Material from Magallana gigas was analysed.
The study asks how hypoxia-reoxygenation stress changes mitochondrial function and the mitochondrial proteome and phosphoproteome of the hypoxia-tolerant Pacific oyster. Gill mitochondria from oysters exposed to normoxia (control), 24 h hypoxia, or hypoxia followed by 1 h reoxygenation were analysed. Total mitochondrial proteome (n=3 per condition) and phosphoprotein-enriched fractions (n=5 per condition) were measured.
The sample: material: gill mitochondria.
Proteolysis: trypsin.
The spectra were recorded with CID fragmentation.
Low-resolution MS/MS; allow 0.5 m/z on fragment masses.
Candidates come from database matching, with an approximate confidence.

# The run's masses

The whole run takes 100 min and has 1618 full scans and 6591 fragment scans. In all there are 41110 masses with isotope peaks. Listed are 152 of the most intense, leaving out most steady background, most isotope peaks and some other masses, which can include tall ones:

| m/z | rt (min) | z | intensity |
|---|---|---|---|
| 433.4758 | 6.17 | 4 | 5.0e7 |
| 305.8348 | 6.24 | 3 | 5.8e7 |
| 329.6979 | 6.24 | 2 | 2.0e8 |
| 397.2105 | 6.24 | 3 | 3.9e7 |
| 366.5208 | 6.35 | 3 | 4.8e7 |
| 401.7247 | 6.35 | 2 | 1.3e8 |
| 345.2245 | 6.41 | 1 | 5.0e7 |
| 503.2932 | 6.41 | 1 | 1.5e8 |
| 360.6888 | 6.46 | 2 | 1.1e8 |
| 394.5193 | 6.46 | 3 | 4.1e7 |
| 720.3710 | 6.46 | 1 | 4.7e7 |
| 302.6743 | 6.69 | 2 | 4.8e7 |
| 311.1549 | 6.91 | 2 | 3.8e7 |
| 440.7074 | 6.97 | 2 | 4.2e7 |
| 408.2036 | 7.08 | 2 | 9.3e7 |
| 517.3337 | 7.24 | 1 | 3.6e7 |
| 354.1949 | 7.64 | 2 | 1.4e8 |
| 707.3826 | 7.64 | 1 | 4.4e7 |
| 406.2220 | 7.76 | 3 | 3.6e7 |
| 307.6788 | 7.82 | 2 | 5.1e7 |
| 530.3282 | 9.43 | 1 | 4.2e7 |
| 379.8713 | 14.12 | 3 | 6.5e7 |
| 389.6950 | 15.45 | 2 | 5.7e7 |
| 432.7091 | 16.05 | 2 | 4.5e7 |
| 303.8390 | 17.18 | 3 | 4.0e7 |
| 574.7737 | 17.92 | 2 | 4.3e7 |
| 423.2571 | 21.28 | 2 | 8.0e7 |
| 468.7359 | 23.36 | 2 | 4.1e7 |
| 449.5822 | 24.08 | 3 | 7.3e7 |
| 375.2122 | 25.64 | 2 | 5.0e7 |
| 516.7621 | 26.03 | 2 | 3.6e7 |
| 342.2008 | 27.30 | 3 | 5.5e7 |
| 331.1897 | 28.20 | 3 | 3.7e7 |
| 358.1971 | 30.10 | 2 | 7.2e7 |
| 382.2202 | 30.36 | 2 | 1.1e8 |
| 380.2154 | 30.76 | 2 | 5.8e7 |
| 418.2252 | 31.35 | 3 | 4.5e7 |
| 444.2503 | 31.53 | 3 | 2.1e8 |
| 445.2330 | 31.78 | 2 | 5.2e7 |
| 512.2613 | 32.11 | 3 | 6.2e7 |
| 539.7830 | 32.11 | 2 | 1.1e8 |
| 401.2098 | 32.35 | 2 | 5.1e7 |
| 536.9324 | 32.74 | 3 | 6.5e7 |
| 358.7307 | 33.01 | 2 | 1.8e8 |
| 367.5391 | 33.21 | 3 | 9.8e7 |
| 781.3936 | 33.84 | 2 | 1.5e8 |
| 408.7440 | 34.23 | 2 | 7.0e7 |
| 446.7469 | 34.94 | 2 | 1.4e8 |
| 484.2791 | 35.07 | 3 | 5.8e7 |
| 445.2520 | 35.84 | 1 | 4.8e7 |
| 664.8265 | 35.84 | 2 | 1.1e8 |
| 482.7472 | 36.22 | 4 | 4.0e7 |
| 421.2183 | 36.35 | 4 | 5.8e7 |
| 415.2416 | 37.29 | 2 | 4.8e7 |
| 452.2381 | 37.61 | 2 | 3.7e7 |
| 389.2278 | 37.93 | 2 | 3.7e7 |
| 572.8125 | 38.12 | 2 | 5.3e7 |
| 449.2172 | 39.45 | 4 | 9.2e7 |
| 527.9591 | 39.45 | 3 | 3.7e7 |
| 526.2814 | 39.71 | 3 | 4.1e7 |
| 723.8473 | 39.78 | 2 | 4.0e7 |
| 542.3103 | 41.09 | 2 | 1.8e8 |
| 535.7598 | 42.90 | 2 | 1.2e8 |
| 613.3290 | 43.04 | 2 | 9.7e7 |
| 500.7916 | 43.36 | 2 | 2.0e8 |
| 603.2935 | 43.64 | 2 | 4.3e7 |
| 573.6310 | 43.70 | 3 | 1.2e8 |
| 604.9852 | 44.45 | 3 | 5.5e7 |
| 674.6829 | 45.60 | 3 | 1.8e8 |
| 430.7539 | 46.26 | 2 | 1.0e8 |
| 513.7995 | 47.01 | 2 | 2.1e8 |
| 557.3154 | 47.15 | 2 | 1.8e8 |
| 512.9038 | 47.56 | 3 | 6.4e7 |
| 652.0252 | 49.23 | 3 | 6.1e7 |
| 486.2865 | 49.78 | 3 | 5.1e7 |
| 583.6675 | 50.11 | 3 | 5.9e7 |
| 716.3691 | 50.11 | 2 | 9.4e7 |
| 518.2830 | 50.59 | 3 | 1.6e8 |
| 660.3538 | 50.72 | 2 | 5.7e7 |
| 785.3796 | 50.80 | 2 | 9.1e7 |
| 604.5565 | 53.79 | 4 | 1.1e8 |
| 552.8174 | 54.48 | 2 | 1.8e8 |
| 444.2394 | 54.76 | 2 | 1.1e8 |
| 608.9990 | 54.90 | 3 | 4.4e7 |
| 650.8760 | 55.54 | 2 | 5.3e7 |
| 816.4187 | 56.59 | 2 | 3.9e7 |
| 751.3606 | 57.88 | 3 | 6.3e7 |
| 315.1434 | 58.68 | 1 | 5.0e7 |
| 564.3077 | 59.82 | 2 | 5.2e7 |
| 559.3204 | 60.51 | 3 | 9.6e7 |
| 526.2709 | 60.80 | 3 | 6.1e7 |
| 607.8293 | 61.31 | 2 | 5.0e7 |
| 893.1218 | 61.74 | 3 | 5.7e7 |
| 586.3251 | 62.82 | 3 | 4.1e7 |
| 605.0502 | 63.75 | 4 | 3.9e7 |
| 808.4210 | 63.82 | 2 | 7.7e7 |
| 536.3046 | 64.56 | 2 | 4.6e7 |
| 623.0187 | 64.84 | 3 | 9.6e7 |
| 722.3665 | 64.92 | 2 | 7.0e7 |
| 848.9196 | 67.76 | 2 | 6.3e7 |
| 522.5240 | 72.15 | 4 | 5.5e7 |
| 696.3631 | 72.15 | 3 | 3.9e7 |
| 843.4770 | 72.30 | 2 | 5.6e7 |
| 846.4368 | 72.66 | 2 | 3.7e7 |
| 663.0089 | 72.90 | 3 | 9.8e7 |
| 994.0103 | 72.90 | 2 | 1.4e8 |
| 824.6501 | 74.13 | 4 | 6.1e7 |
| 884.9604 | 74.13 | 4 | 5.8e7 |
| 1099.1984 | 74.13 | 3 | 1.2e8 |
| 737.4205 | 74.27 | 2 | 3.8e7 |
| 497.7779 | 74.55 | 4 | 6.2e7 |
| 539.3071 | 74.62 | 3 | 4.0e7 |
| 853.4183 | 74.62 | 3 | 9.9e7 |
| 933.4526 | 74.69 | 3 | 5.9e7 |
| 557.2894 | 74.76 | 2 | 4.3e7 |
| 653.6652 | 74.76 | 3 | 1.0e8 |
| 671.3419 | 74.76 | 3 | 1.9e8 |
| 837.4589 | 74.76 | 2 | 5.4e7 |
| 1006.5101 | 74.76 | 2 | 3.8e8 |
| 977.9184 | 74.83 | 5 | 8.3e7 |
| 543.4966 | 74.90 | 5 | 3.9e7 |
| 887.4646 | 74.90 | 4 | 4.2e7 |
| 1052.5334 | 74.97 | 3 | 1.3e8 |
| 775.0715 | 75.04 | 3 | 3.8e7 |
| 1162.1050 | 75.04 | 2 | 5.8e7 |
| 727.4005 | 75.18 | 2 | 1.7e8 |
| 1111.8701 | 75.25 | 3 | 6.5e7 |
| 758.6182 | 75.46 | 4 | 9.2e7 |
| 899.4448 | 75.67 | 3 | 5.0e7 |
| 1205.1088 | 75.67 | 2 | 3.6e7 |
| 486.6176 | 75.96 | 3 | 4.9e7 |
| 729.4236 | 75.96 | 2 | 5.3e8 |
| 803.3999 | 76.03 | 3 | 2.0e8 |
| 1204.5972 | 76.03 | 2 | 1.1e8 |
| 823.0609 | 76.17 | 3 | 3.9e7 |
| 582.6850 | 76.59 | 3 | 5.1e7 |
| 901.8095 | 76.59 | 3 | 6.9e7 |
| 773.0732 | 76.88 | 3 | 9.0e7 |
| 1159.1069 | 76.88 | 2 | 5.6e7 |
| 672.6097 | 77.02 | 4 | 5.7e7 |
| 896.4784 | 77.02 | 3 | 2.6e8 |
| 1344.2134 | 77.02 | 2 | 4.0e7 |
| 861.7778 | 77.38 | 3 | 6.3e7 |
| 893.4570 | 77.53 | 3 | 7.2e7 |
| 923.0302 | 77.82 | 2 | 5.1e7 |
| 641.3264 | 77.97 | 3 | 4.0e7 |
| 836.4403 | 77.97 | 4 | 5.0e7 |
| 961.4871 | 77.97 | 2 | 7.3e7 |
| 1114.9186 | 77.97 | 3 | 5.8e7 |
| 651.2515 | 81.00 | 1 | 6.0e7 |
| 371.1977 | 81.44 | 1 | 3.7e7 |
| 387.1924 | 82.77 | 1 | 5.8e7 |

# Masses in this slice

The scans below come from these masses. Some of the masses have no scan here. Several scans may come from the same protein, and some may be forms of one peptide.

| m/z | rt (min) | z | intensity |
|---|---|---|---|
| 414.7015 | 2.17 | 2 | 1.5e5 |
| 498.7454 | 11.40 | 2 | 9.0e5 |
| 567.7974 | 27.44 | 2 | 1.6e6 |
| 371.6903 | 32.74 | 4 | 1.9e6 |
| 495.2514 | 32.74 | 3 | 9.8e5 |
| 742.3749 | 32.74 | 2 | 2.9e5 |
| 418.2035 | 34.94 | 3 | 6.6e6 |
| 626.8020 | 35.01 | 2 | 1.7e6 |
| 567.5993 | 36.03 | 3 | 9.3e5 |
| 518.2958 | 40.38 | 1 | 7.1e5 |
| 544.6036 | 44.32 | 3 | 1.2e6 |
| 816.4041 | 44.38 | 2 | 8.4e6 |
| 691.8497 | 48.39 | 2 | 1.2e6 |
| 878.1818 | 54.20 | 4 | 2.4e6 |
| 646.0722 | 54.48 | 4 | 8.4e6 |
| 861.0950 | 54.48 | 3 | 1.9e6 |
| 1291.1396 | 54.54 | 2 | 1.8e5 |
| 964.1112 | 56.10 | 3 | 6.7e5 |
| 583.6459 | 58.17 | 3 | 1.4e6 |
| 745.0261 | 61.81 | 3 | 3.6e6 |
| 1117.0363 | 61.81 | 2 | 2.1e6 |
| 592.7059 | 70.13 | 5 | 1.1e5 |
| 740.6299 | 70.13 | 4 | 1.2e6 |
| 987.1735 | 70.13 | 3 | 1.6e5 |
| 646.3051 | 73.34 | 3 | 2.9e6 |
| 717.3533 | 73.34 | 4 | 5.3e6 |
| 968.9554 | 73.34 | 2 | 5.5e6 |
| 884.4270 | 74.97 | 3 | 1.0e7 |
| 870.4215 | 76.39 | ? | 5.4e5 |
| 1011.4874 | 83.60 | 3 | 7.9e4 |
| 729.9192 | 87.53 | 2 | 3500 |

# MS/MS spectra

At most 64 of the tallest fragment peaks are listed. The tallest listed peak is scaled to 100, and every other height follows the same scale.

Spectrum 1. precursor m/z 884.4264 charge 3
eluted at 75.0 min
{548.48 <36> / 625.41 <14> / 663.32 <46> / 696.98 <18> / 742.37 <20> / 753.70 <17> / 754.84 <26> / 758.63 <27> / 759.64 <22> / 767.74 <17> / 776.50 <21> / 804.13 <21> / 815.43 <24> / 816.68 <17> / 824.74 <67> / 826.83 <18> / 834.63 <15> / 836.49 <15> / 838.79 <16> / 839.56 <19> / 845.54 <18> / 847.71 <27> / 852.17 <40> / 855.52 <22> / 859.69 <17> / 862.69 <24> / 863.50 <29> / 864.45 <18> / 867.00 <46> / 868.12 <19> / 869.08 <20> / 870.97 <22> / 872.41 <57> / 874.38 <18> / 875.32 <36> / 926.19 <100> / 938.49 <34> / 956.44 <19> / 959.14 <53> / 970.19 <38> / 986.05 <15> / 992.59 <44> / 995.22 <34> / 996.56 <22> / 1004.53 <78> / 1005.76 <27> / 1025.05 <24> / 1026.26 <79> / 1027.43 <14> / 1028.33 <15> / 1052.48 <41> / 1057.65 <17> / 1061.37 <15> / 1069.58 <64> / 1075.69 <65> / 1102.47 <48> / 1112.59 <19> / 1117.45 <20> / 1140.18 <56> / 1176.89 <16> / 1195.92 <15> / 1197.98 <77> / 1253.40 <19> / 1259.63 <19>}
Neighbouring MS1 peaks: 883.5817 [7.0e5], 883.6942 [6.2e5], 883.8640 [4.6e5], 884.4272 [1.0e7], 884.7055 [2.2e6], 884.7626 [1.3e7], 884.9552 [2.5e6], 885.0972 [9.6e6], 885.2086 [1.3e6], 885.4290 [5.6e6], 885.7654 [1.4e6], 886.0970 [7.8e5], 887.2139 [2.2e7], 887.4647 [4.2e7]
First choice: SGLDETNQEAVDKFLLDLDGTENK
Probability: 99%
Not ruled out: none
Fragment assignments: 1004.53 y9, 1197.98 y21++, 824.74 b15++, 1075.69 y19++, 1140.18 y20++, 663.32 y6, 1052.48 b19++, 548.48 y5, 995.22 b18++, 938.49 b17++, 1025.05 y18++, 776.50 y7, 804.13 y14++, 1117.45 y10, 1259.63 b12, 1253.40 b23++, 839.56 y15++, 956.44 b9-H2O, 874.38 y8-NH3, 696.98 y12++, 845.54 b8, 767.74 b14++

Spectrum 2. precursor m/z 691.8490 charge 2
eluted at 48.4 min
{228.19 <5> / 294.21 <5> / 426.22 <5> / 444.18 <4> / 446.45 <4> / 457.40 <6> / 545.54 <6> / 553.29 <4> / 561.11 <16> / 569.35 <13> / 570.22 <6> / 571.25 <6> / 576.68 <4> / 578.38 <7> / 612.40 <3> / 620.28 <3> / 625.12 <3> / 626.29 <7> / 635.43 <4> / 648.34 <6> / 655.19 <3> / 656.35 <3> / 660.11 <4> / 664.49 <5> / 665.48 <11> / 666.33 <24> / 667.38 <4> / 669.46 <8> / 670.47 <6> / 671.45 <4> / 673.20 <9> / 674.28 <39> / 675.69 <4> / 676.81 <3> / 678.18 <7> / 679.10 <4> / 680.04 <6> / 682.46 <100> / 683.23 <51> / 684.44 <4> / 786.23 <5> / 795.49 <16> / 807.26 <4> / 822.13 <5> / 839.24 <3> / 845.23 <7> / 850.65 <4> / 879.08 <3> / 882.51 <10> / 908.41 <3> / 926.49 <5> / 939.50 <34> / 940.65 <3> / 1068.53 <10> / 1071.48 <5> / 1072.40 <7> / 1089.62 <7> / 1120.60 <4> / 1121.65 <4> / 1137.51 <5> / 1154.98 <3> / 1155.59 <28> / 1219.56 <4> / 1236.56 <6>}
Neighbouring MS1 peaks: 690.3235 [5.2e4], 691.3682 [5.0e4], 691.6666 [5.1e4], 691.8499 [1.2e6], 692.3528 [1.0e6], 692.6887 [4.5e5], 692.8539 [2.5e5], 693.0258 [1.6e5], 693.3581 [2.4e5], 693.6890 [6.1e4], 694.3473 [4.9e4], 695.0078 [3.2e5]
First choice: LNSEGSLPQYFK
Probability: 99%
Not ruled out: none
Fragment assignments: 682.46 y5, 939.50 y8, 1155.59 y10, 795.49 y6, 569.35 y10-H2O++, 665.48 y5-NH3, 1068.53 y9, 882.51 y7, 1089.62 b10, 578.38 y10++, 1236.56 b11, 457.40 y3, 294.21 y2, 926.49 b9, 1137.51 y10-H2O, 228.19 b2, 1071.48 b10-H2O, 426.22 b4-H2O, 635.43 y11++, 444.18 b4, 1219.56 b11-NH3, 908.41 b9-H2O, 940.65 y8 isotope

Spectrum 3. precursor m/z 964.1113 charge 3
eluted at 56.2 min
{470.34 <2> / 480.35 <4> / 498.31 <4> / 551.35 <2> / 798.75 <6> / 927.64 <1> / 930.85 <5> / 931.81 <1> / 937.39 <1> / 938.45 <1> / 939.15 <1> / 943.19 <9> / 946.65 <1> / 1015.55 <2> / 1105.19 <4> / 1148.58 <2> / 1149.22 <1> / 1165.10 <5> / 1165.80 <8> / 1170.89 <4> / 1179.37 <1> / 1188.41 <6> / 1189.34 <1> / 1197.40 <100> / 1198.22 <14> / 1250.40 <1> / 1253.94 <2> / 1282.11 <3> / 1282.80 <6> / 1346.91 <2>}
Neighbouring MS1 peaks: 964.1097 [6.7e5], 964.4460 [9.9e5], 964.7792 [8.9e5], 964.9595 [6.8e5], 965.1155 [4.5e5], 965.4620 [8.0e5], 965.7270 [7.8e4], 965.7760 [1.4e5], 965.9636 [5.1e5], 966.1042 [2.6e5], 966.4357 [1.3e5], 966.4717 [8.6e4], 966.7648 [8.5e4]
First choice: TPEGLPSGSFGPTTAGRM(ox)DSYVDEFQK
Probability: 90%
Not ruled out: none
Fragment assignments: 1197.40 y22++, 498.31 b5, 480.35 b5-H2O, 1105.19 y20++, 1170.89 b23++, 1282.11 y24++, 1015.55 y8, 1253.94 y23++, 551.35 y4, 1346.91 y25++, 470.34 a5

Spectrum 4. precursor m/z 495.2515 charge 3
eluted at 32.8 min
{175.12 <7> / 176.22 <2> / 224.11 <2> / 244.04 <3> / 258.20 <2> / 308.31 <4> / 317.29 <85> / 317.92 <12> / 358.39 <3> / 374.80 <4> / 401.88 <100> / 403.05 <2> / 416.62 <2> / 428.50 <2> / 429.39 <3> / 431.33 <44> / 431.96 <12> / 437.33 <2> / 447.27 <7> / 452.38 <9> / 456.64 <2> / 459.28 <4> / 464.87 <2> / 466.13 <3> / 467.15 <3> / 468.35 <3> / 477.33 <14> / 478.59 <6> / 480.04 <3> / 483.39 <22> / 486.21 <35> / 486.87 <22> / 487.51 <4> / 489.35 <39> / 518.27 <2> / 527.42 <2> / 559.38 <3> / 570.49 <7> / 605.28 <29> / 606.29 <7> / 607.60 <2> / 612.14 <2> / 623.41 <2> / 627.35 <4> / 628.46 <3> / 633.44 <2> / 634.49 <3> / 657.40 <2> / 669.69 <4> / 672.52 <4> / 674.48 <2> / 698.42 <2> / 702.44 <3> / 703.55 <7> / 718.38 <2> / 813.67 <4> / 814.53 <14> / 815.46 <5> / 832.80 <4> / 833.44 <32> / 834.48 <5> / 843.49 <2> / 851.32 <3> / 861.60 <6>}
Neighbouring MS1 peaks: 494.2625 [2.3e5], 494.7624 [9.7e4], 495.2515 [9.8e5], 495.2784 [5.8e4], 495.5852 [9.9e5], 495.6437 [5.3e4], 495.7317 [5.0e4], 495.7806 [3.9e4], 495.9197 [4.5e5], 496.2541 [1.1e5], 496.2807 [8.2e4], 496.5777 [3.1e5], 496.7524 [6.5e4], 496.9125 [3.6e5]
First choice: ESKYDLDFKNPK
Probability: 99%
Not ruled out: none
Fragment assignments: 317.29 a3 or y5++, 431.33 y7++, 486.21 y4, 833.44 b7-H2O, 605.28 b5-H2O, 452.38 y11+++, 570.49 y9++, 861.60 y7, 834.48 b7-H2O isotope, 634.49 y10++, 851.32 b7, 623.41 b5

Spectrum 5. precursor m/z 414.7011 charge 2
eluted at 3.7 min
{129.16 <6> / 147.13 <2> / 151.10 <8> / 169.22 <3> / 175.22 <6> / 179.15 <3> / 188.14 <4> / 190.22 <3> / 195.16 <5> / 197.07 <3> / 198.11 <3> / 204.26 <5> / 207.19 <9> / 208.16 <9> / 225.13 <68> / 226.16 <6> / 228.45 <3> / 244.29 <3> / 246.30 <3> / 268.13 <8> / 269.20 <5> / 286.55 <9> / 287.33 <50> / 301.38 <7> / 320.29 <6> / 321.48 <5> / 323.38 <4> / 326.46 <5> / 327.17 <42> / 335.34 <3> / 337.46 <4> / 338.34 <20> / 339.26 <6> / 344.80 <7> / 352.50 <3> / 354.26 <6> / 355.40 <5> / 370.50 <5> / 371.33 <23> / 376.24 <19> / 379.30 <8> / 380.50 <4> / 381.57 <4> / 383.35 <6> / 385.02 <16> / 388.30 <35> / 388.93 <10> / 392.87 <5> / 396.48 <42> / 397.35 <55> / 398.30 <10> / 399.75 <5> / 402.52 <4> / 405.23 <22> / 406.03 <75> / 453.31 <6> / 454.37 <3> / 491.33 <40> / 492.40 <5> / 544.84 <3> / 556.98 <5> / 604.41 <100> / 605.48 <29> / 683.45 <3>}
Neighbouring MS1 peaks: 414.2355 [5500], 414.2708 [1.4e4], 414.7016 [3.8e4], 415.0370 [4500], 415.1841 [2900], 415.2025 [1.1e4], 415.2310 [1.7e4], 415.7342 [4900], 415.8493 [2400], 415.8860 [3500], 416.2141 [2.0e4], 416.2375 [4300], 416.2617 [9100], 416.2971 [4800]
First choice: SHLDSNR
Probability: 98%
Not ruled out: none
Fragment assignments: 604.41 y5, 406.03 prec-H2O++, 225.13 b2, 491.33 y4, 605.48 y5 isotope, 371.33 y6++, 338.34 b3, 376.24 y3, 208.16 b2-NH3, 207.19 b2-H2O, 320.29 b3-H2O, 175.22 y1, 453.31 b4, 492.40 y4 isotope

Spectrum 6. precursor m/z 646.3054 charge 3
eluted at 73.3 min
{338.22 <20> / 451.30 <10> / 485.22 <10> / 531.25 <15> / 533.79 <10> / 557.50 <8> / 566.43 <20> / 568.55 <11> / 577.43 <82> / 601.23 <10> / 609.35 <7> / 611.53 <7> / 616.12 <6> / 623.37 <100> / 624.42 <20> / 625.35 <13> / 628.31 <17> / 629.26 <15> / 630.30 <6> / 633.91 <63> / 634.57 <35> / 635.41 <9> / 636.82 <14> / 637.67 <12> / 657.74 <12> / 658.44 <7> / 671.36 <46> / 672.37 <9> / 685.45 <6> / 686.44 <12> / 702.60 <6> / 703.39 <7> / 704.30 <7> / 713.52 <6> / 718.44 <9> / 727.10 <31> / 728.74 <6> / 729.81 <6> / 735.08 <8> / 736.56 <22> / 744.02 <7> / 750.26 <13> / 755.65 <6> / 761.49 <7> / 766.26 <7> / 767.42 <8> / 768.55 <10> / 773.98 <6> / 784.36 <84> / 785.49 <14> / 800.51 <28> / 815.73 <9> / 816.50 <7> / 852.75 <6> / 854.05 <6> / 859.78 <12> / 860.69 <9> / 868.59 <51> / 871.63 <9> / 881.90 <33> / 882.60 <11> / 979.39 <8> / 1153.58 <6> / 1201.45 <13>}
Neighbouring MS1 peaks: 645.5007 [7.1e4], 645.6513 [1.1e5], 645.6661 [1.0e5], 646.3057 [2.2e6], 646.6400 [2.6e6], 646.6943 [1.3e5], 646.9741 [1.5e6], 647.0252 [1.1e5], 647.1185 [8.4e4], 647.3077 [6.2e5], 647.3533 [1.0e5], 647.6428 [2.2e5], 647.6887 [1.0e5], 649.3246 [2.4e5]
First choice: SNPADWISSDQLGDLYR
Probability: 99%
Not ruled out: none
Fragment assignments: 623.37 y5, 784.36 b7 or y13++, 577.43 y10++, 633.91 y11++, 868.59 y15++, 671.36 b6, 881.90 b16++, 727.10 y12++, 800.51 b15++, 736.56 y6, 624.42 y5 isotope, 566.43 y4, 338.22 y2, 1201.45 b11, 686.44 b13++, 657.74 b12++, 568.55 y10-H2O++, 601.23 b11++, 485.22 b5, 451.30 y3, 533.79 y9++, 871.63 b8, 672.37 b6 isotope, 979.39 y8, 767.42 b7-NH3, 735.08 b14-H2O++, 766.26 b7-H2O, 744.02 b14++, 1153.58 y10

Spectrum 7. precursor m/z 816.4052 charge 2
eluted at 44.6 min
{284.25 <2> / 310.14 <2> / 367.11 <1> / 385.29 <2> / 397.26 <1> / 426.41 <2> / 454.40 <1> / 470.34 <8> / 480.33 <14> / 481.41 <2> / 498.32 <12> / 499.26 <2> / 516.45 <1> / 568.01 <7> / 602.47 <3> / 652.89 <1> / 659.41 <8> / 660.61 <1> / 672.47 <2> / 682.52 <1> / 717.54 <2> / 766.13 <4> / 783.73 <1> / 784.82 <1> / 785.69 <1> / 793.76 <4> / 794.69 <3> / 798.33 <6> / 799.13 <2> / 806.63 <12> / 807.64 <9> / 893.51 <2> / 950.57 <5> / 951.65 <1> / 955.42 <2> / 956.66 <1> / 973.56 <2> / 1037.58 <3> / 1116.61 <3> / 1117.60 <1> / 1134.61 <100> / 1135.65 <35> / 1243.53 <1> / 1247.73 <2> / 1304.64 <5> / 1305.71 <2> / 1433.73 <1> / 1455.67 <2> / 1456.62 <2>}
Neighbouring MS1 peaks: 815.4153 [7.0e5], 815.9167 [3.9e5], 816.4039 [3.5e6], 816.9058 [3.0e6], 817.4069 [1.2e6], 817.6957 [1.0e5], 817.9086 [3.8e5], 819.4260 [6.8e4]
First choice: TPEGLPSGSFGPTTAGR
Probability: 99%
Not ruled out: none
Fragment assignments: 1134.61 y12, 1135.65 y12 isotope, 480.33 b5-H2O, 498.32 b5, 806.63 y8, 470.34 a5, 659.41 y7, 568.01 y12++, 1304.64 y14, 950.57 y10, 766.13 y16++, 602.47 y6, 1037.58 y11, 1116.61 y12-H2O, 1305.71 y14 isotope, 481.41 b5-H2O isotope, 499.26 b5 isotope, 973.56 b10, 951.65 y10 isotope

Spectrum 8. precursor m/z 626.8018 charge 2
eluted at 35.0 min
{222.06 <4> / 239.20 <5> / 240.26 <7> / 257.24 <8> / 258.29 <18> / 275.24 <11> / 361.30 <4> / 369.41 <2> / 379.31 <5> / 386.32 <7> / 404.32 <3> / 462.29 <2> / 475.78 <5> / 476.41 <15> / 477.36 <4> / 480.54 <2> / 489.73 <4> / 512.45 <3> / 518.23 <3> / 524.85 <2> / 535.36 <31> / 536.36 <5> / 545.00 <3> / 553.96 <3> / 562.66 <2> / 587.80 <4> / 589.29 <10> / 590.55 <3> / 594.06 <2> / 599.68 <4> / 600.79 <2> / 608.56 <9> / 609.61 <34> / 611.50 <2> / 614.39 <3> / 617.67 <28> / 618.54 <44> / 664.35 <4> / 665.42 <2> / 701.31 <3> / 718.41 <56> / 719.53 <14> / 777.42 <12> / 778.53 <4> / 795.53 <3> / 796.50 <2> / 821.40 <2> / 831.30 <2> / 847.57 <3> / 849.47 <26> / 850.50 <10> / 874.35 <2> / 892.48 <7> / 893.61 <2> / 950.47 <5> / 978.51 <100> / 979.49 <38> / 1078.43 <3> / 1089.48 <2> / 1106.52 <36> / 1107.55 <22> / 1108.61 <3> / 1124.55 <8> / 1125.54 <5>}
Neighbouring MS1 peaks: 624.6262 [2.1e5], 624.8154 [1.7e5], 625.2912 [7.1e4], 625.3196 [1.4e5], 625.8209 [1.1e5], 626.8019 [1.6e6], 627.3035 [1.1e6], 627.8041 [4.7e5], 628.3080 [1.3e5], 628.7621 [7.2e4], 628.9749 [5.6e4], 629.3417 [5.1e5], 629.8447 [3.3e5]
First choice: GFRDLEMEQK
Probability: 99%
Not ruled out: none
Fragment assignments: 978.51 b8, 718.41 b6, 979.49 b8 isotope, 1106.52 b9, 535.36 y4, 617.67 prec-H2O++, 849.47 b7, 1107.55 b9 isotope, 258.29 y2-NH3, 476.41 b4, 719.53 b6 isotope, 777.42 y6, 275.24 y2, 589.29 b5, 850.50 b7 isotope, 257.24 y2-H2O, 386.32 y3-H2O, 892.48 y7, 536.36 y4 isotope, 950.47 a8, 361.30 b3, 664.35 y5, 477.36 b4 isotope, 778.53 y6 isotope, 404.32 y3, 518.23 y4-NH3, 701.31 b6-NH3, 524.85 y8++, 893.61 y7 isotope, 1089.48 b9-NH3

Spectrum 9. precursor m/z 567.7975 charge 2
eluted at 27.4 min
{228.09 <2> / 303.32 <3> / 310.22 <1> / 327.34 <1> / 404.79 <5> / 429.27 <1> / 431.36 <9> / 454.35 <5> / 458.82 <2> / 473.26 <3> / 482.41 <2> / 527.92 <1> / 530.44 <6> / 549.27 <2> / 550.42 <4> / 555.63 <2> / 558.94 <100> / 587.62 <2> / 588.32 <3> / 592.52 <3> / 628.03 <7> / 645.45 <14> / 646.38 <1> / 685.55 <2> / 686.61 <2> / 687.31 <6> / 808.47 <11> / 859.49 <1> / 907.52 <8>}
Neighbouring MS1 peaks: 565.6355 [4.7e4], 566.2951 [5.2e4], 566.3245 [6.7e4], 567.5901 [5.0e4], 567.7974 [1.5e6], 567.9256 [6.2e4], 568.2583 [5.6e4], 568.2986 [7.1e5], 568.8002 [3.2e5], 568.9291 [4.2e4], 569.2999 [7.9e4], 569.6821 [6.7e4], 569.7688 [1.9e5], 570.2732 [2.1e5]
First choice: QVVYDVQQR
Probability: 99%
Not ruled out: none
Fragment assignments: 558.94 prec-H2O++, 645.45 y5, 808.47 y6, 431.36 y3, 907.52 y7, 687.31 b6-NH3, 530.44 y4, 454.35 y7++, 404.79 y6++, 473.26 b4-NH3, 303.32 y2, 588.32 b5-NH3, 327.34 b3, 646.38 y5 isotope

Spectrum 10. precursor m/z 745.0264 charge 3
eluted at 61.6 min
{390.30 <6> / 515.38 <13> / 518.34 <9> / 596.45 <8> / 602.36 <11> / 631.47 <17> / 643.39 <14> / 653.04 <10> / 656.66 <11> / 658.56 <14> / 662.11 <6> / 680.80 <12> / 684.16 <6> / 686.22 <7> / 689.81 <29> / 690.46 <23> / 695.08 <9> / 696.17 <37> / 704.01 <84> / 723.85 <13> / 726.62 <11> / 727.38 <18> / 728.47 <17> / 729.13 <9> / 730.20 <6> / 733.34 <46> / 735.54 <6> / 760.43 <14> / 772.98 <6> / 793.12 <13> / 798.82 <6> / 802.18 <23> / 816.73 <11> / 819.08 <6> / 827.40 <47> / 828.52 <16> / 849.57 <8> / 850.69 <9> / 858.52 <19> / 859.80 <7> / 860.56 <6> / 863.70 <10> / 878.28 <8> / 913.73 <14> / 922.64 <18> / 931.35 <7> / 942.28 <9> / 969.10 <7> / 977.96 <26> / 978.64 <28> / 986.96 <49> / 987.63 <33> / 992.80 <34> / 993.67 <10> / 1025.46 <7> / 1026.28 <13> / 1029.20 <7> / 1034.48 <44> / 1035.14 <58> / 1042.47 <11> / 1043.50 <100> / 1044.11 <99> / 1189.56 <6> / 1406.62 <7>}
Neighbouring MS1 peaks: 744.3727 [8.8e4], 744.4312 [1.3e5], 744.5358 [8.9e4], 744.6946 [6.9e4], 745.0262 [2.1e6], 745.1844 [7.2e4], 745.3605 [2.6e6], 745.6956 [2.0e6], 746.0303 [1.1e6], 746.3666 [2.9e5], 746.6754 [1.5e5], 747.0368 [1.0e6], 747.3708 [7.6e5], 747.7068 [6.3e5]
First choice: ASPSTASSAGNIM(ox)NTPVLQELE
Probability: 99%
Not ruled out: none
Fragment assignments: 1043.50 b21++, 704.01 b15++, 986.96 b20++, 827.40 y7, 1034.48 b21-H2O++, 977.96 b20-H2O++, 802.18 b17++, 858.52 b18++, 922.64 b19++, 631.47 y5, 828.52 y7 isotope, 760.43 b9, 913.73 b19-H2O++, 515.38 b6, 793.12 b17-H2O++, 1042.47 y9, 602.36 b7, 695.08 b15-H2O++, 518.34 y4, 596.45 b13++, 849.57 b18-H2O++, 1025.46 y9-NH3, 931.35 b11, 1029.20 y20-H2O++, 1406.62 b15, 390.30 y3, 1189.56 y10

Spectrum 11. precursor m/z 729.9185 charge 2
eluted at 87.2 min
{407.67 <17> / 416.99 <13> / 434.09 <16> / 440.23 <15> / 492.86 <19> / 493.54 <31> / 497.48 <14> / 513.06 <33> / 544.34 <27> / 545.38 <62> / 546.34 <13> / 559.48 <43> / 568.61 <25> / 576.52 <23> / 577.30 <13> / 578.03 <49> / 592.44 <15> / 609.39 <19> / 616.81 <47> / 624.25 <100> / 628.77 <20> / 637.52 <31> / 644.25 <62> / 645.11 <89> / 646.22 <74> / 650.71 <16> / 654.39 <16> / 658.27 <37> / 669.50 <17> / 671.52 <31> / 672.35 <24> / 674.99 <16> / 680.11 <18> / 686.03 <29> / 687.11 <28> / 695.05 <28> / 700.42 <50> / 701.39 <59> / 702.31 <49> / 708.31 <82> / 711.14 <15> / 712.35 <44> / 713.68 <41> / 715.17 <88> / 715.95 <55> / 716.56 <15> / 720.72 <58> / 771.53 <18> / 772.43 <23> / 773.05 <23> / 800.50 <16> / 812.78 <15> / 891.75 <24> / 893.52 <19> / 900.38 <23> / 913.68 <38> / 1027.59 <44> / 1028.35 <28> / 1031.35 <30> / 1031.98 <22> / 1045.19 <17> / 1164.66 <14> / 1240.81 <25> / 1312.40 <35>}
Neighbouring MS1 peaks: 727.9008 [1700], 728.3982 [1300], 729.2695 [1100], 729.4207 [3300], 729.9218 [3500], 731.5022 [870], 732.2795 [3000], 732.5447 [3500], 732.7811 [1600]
First choice: unassigned

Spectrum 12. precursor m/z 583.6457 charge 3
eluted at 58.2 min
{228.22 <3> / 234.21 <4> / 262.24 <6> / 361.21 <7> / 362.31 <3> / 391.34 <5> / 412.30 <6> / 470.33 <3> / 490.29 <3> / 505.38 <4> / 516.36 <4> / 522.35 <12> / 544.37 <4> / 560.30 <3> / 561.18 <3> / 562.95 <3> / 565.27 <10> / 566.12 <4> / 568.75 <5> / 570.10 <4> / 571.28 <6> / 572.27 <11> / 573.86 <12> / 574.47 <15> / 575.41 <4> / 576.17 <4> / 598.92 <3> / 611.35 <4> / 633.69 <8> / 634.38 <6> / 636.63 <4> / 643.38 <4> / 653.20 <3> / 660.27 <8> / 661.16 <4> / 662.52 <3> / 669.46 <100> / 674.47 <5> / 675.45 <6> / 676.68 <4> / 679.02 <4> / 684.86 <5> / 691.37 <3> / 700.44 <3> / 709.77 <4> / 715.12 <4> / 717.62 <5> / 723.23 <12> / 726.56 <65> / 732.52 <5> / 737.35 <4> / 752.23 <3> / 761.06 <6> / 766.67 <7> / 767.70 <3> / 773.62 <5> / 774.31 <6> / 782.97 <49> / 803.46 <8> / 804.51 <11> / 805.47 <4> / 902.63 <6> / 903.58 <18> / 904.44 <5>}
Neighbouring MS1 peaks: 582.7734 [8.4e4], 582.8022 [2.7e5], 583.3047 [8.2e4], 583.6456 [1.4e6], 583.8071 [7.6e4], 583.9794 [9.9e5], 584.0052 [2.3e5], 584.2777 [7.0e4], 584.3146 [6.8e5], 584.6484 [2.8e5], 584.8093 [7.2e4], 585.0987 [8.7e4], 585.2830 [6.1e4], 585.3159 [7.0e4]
First choice: ALLNPEKLM(ox)SFVNEK
Probability: 99%
Not ruled out: none
Fragment assignments: 669.46 y11++, 726.56 y12++, 782.97 y13++, 522.35 y13+++, 723.23 y6, 412.30 b4

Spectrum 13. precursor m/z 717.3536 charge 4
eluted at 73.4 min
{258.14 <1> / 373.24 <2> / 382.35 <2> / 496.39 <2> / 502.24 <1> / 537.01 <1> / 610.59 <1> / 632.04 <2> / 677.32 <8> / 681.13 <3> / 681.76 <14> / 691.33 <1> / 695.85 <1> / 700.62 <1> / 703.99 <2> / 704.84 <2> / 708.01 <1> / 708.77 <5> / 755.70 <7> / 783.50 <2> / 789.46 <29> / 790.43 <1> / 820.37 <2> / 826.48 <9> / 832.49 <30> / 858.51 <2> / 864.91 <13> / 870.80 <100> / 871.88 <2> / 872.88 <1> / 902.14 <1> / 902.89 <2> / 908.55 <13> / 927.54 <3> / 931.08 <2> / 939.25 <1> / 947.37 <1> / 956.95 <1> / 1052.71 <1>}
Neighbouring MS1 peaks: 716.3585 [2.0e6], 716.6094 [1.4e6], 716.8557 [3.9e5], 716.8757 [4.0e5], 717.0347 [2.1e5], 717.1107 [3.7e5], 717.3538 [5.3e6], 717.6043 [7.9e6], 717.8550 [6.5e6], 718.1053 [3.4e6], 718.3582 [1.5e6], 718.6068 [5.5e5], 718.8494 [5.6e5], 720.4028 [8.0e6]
First choice: SGLDETNQEAVDKFLLDLDGTENKSK
Probability: 90%
Not ruled out: none
Fragment assignments: 870.80 y23+++, 832.49 y22+++, 789.46 y21+++, 864.91 y23-NH3+++ or y23-H2O+++, 908.55 y24+++, 826.48 y22-H2O+++ or y22-NH3+++, 755.70 y20+++, 382.35 y7++

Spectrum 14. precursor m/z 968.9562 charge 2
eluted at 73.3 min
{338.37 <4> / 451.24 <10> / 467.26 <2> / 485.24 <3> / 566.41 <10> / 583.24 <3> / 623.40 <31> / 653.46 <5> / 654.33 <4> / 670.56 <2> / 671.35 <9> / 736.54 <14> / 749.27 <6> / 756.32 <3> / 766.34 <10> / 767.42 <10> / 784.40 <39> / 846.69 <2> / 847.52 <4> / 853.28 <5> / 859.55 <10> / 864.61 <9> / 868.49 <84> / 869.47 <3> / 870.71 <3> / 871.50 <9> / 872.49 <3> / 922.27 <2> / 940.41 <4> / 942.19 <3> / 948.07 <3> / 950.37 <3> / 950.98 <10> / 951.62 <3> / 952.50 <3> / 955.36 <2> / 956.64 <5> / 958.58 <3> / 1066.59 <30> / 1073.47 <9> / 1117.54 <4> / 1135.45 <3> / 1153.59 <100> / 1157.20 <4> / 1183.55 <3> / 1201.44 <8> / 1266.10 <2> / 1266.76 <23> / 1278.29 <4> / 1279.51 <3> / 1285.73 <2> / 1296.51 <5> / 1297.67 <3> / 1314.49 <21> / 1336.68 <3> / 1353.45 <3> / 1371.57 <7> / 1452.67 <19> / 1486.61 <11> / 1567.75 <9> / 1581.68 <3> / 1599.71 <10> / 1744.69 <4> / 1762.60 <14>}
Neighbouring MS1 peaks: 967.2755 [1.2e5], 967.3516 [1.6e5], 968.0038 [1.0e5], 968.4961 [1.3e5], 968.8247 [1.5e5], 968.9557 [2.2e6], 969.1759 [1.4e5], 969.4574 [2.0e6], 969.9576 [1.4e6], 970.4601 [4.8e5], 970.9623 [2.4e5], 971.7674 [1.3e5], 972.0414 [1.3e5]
Same neutral mass as scan 6, in a different charge state and at about the same time. Recurring here: that scan's b11, y2, y3, y4, y5, y6, y10 and y15++.
First choice: SNPADWISSDQLGDLYR
Probability: 99%
Not ruled out: none
Fragment assignments: 1153.59 y10, 868.49 y15++, 784.40 b7, 623.40 y5, 1066.59 y9, 1266.76 y11, 1314.49 b12, 1452.67 y12, 1762.60 b16, 736.54 y6, 1486.61 b14, 859.55 y15-H2O++, 1599.71 b15, 451.24 y3, 766.34 b7-H2O, 566.41 y4, 864.61 y7, 871.50 b8, 671.35 b6, 1567.75 y13, 1073.47 b10, 1201.44 b11, 1371.57 b13, 1296.51 b12-H2O, 653.46 b6-H2O, 853.28 b8-H2O, 940.41 b9-H2O, 1744.69 b16-H2O, 338.37 y2, 847.52 y7-NH3, 1581.68 b15-H2O, 485.24 b5, 1135.45 y10-H2O, 958.58 b9, 872.49 b8 isotope, 756.32 a7, 1183.55 b11-H2O, 467.26 b5-H2O

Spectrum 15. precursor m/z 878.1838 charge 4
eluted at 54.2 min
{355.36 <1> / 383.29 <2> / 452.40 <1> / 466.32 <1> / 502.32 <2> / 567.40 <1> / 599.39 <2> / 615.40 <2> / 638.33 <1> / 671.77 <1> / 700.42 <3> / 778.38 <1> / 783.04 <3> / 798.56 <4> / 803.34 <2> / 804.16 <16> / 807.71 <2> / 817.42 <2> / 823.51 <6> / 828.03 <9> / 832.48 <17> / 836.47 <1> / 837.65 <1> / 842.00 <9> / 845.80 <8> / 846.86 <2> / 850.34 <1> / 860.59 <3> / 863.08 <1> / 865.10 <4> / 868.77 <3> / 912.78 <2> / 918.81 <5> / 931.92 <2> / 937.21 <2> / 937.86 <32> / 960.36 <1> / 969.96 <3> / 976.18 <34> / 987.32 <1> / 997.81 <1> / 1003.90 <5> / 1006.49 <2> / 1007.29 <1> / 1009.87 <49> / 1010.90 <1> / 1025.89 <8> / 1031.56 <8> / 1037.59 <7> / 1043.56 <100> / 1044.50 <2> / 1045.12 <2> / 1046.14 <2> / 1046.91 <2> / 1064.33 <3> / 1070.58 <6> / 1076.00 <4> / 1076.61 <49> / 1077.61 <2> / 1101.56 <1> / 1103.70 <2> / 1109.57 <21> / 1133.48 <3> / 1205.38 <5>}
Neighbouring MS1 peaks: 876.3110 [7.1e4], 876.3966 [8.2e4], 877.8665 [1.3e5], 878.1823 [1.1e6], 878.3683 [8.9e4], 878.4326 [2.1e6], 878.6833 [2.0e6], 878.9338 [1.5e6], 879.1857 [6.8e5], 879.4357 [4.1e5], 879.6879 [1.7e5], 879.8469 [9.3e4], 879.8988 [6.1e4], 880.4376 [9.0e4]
First choice: IAVVTTDGETNPGGADSYTKEEGKEMTLLQAQR
Probability: 99%
Not ruled out: none
Fragment assignments: 1043.56 y29+++, 1076.61 y30+++, 1009.87 y28+++, 976.18 y27+++, 937.86 y26+++, 1109.57 b22-H2O++ or y31+++, 804.16 y22+++, 842.00 y23+++, 1205.38 y22++, 700.42 b7, 615.40 y5, 502.32 y4

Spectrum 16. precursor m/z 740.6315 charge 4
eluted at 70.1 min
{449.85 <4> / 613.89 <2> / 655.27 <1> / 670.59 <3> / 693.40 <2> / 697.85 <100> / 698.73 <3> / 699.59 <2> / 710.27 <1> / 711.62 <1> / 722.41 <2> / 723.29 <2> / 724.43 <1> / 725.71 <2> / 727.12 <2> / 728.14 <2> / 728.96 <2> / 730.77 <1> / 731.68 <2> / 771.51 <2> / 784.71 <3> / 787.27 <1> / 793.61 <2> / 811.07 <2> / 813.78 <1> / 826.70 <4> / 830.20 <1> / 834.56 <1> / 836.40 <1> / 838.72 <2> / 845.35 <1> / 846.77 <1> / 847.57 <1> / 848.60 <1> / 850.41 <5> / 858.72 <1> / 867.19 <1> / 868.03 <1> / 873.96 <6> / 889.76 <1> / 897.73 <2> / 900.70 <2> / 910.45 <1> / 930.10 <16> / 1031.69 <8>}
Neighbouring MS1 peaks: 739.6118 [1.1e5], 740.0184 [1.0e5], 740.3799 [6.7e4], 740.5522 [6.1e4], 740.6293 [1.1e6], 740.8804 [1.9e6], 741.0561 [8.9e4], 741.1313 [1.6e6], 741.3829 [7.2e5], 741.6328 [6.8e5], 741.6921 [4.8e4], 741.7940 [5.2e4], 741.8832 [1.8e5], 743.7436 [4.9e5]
First choice: ATPAAAVKPFFYQDILQAEGPHDTPFK
Probability: 99%
Not ruled out: none
Fragment assignments: 930.10 y16++ or y25+++, 1031.69 b19++, 873.96 y23+++, 850.41 y22+++, 826.70 y21+++, 449.85 y8++, 670.59 y12++, 784.71 y14++, 793.61 y20+++, 693.40 b8-NH3, 727.12 y13++

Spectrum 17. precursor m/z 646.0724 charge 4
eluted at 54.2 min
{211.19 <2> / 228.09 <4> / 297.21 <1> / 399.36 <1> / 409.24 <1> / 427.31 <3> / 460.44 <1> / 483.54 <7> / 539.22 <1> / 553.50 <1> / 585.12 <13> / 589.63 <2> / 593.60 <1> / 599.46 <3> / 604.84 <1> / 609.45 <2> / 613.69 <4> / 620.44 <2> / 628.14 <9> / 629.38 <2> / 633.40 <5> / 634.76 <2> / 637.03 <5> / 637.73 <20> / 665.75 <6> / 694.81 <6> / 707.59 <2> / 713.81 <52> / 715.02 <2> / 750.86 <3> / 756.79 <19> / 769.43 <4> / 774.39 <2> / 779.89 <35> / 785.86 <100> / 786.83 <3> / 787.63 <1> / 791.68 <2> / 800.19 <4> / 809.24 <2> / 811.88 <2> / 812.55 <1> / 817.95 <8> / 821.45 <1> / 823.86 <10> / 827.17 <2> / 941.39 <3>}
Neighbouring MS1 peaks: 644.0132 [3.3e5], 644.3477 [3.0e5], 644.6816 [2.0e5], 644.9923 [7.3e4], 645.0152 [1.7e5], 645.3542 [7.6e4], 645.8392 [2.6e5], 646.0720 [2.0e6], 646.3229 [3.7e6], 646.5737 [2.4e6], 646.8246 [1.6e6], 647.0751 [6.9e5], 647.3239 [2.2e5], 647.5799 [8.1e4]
First choice: LNSEGSLPQYFKDHPVYYAGPAK
Probability: 98%
Not ruled out: none
Fragment assignments: 785.86 y21+++, 713.81 b18+++ or y19+++, 756.79 y20+++ or b20+++, 823.86 y22+++, 628.14 y16+++, 769.43 y7, 228.09 b2, 427.31 b4-NH3, 809.24 b14++, 211.19 b2-NH3

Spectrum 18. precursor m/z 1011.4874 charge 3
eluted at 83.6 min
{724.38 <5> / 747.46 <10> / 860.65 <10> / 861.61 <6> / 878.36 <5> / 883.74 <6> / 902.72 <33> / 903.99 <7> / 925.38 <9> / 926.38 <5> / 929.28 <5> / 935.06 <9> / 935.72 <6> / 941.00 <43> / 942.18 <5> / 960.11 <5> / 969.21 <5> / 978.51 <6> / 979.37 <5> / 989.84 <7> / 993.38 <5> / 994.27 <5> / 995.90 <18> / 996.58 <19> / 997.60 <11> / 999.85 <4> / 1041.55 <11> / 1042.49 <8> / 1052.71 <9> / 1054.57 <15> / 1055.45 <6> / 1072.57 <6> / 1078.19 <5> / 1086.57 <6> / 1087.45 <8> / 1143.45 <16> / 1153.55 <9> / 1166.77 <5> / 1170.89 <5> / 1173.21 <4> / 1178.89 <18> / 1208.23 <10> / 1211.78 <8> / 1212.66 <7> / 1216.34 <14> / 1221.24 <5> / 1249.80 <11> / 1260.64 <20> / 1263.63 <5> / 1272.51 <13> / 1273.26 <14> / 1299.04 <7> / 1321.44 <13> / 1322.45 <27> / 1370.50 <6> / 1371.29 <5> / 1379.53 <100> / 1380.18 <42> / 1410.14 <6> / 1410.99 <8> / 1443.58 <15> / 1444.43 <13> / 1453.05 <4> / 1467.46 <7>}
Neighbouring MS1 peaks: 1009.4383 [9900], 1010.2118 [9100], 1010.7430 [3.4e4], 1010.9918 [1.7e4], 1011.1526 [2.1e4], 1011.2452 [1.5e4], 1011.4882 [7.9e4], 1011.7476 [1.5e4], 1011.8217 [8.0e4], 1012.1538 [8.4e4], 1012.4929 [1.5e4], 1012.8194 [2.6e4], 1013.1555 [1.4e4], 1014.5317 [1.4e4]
First choice: unassigned

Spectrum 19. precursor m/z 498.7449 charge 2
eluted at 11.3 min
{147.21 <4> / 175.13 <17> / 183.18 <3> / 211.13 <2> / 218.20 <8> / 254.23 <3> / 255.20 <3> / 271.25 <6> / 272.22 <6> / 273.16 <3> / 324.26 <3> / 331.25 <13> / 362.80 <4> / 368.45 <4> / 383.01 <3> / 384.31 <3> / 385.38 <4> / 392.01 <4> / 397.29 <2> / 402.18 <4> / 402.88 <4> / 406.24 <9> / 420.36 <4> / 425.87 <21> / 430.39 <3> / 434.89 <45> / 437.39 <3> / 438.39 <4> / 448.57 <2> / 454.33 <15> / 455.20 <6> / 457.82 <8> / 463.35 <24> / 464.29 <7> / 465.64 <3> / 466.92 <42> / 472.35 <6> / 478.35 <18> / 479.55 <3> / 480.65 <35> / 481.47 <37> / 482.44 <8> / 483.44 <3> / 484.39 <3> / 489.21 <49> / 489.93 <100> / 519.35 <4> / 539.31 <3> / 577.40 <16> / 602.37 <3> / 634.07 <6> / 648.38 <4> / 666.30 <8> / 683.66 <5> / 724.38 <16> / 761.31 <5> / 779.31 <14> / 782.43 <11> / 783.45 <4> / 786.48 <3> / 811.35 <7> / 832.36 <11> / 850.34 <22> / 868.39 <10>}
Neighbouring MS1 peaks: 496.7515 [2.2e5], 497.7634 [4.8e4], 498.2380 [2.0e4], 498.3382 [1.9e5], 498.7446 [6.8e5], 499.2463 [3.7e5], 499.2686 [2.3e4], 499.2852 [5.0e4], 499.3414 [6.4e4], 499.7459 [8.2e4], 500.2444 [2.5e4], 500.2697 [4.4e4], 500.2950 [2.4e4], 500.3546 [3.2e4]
First choice: AGGSM(ox)VM(ox)LAK
Probability: 99%
Not ruled out: none
Fragment assignments: 489.93 prec-H2O++, 434.89 y8++, 463.35 y9++, 850.34 b9, 425.87 y8-H2O++, 478.35 y4, 577.40 y5, 724.38 y6, 454.33 y9-H2O++, 779.31 b8, 331.25 y3, 832.36 b9-H2O, 868.39 y8, 406.24 y7++, 218.20 y2, 666.30 b7, 811.35 y7, 761.31 b8-H2O, 147.21 y1, 402.18 b5-H2O, 519.35 b6, 255.20 b4-H2O, 479.55 y4 isotope, 273.16 b4

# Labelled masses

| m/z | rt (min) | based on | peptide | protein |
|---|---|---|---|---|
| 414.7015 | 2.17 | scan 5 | SHLDSNR | Ferrochelatase (A0A8W8P4L2) |
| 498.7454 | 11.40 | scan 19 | AGGSM(ox)VM(ox)LAK | fumarate hydratase (A0A8W8K252) |
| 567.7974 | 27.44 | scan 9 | QVVYDVQQR | Protein ERGIC-53 (K1Q3U3) |
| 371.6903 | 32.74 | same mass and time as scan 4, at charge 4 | ESKYDLDFKNPK | Enolase (A0A8W8KBH8) |
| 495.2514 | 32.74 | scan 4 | ESKYDLDFKNPK | Enolase (A0A8W8KBH8) |
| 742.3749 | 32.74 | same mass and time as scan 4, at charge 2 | ESKYDLDFKNPK | Enolase (A0A8W8KBH8) |
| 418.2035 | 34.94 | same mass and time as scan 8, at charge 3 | GFRDLEMEQK | fumarate hydratase (A0A8W8K252) |
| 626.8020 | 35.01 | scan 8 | GFRDLEMEQK | fumarate hydratase (A0A8W8K252) |
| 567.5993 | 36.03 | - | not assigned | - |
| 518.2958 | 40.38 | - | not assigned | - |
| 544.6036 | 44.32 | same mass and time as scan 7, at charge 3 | TPEGLPSGSFGPTTAGR | fumarate hydratase (A0A8W8K252) |
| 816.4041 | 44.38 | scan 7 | TPEGLPSGSFGPTTAGR | fumarate hydratase (A0A8W8K252) |
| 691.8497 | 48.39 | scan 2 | LNSEGSLPQYFK | fumarate hydratase (A0A8W8K252) |
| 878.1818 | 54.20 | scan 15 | IAVVTTDGETNPGGADSYTKEEGKEMTLLQAQR | a variant or close relative of Collagen alpha-6(VI) chain (K1QEB9) |
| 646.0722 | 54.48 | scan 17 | LNSEGSLPQYFKDHPVYYAGPAK | fumarate hydratase (A0A8W8K252) |
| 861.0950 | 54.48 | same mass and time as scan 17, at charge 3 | LNSEGSLPQYFKDHPVYYAGPAK | fumarate hydratase (A0A8W8K252) |
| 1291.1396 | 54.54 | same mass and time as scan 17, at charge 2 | LNSEGSLPQYFKDHPVYYAGPAK | fumarate hydratase (A0A8W8K252) |
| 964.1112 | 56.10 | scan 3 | TPEGLPSGSFGPTTAGRM(ox)DSYVDEFQK | fumarate hydratase (A0A8W8K252) |
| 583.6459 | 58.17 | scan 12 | ALLNPEKLM(ox)SFVNEK | fumarate hydratase (A0A8W8K252) |
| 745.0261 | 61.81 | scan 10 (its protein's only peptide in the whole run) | ASPSTASSAGNIM(ox)NTPVLQELE | Cytochrome b-c1 complex subunit 2, mitochondrial (K1QLS3) (rests on one peptide) |
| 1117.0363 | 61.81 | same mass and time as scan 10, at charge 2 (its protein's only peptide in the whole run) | ASPSTASSAGNIM(ox)NTPVLQELE | Cytochrome b-c1 complex subunit 2, mitochondrial (K1QLS3) (rests on one peptide) |
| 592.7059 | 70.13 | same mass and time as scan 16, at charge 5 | ATPAAAVKPFFYQDILQAEGPHDTPFK | fumarate hydratase (A0A8W8K252) |
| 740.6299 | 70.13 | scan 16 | ATPAAAVKPFFYQDILQAEGPHDTPFK | fumarate hydratase (A0A8W8K252) |
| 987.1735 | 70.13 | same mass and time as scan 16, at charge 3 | ATPAAAVKPFFYQDILQAEGPHDTPFK | fumarate hydratase (A0A8W8K252) |
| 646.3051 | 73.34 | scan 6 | SNPADWISSDQLGDLYR | Enolase (A0A8W8KBH8) |
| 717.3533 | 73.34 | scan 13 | SGLDETNQEAVDKFLLDLDGTENKSK | Enolase (A0A8W8KBH8) |
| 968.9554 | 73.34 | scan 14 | SNPADWISSDQLGDLYR | Enolase (A0A8W8KBH8) |
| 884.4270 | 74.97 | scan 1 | SGLDETNQEAVDKFLLDLDGTENK | Enolase (A0A8W8KBH8) |
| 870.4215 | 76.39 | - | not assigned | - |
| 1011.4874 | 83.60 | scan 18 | not assigned | - |
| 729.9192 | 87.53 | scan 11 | not assigned | - |

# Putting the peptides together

- Scans 1, 4, 6, 13 and 14: 4 peptides of Enolase (A0A8W8KBH8, Magallana gigas). These scans cover residues 80-105 and 254-282 of its 433 residues.
- Scans 2, 3, 7, 8, 12, 16, 17 and 19: 8 peptides of fumarate hydratase (A0A8W8K252, Magallana gigas). These scans cover residues 23-49, 228-242, 293-302 and 431-490 of its 568 residues.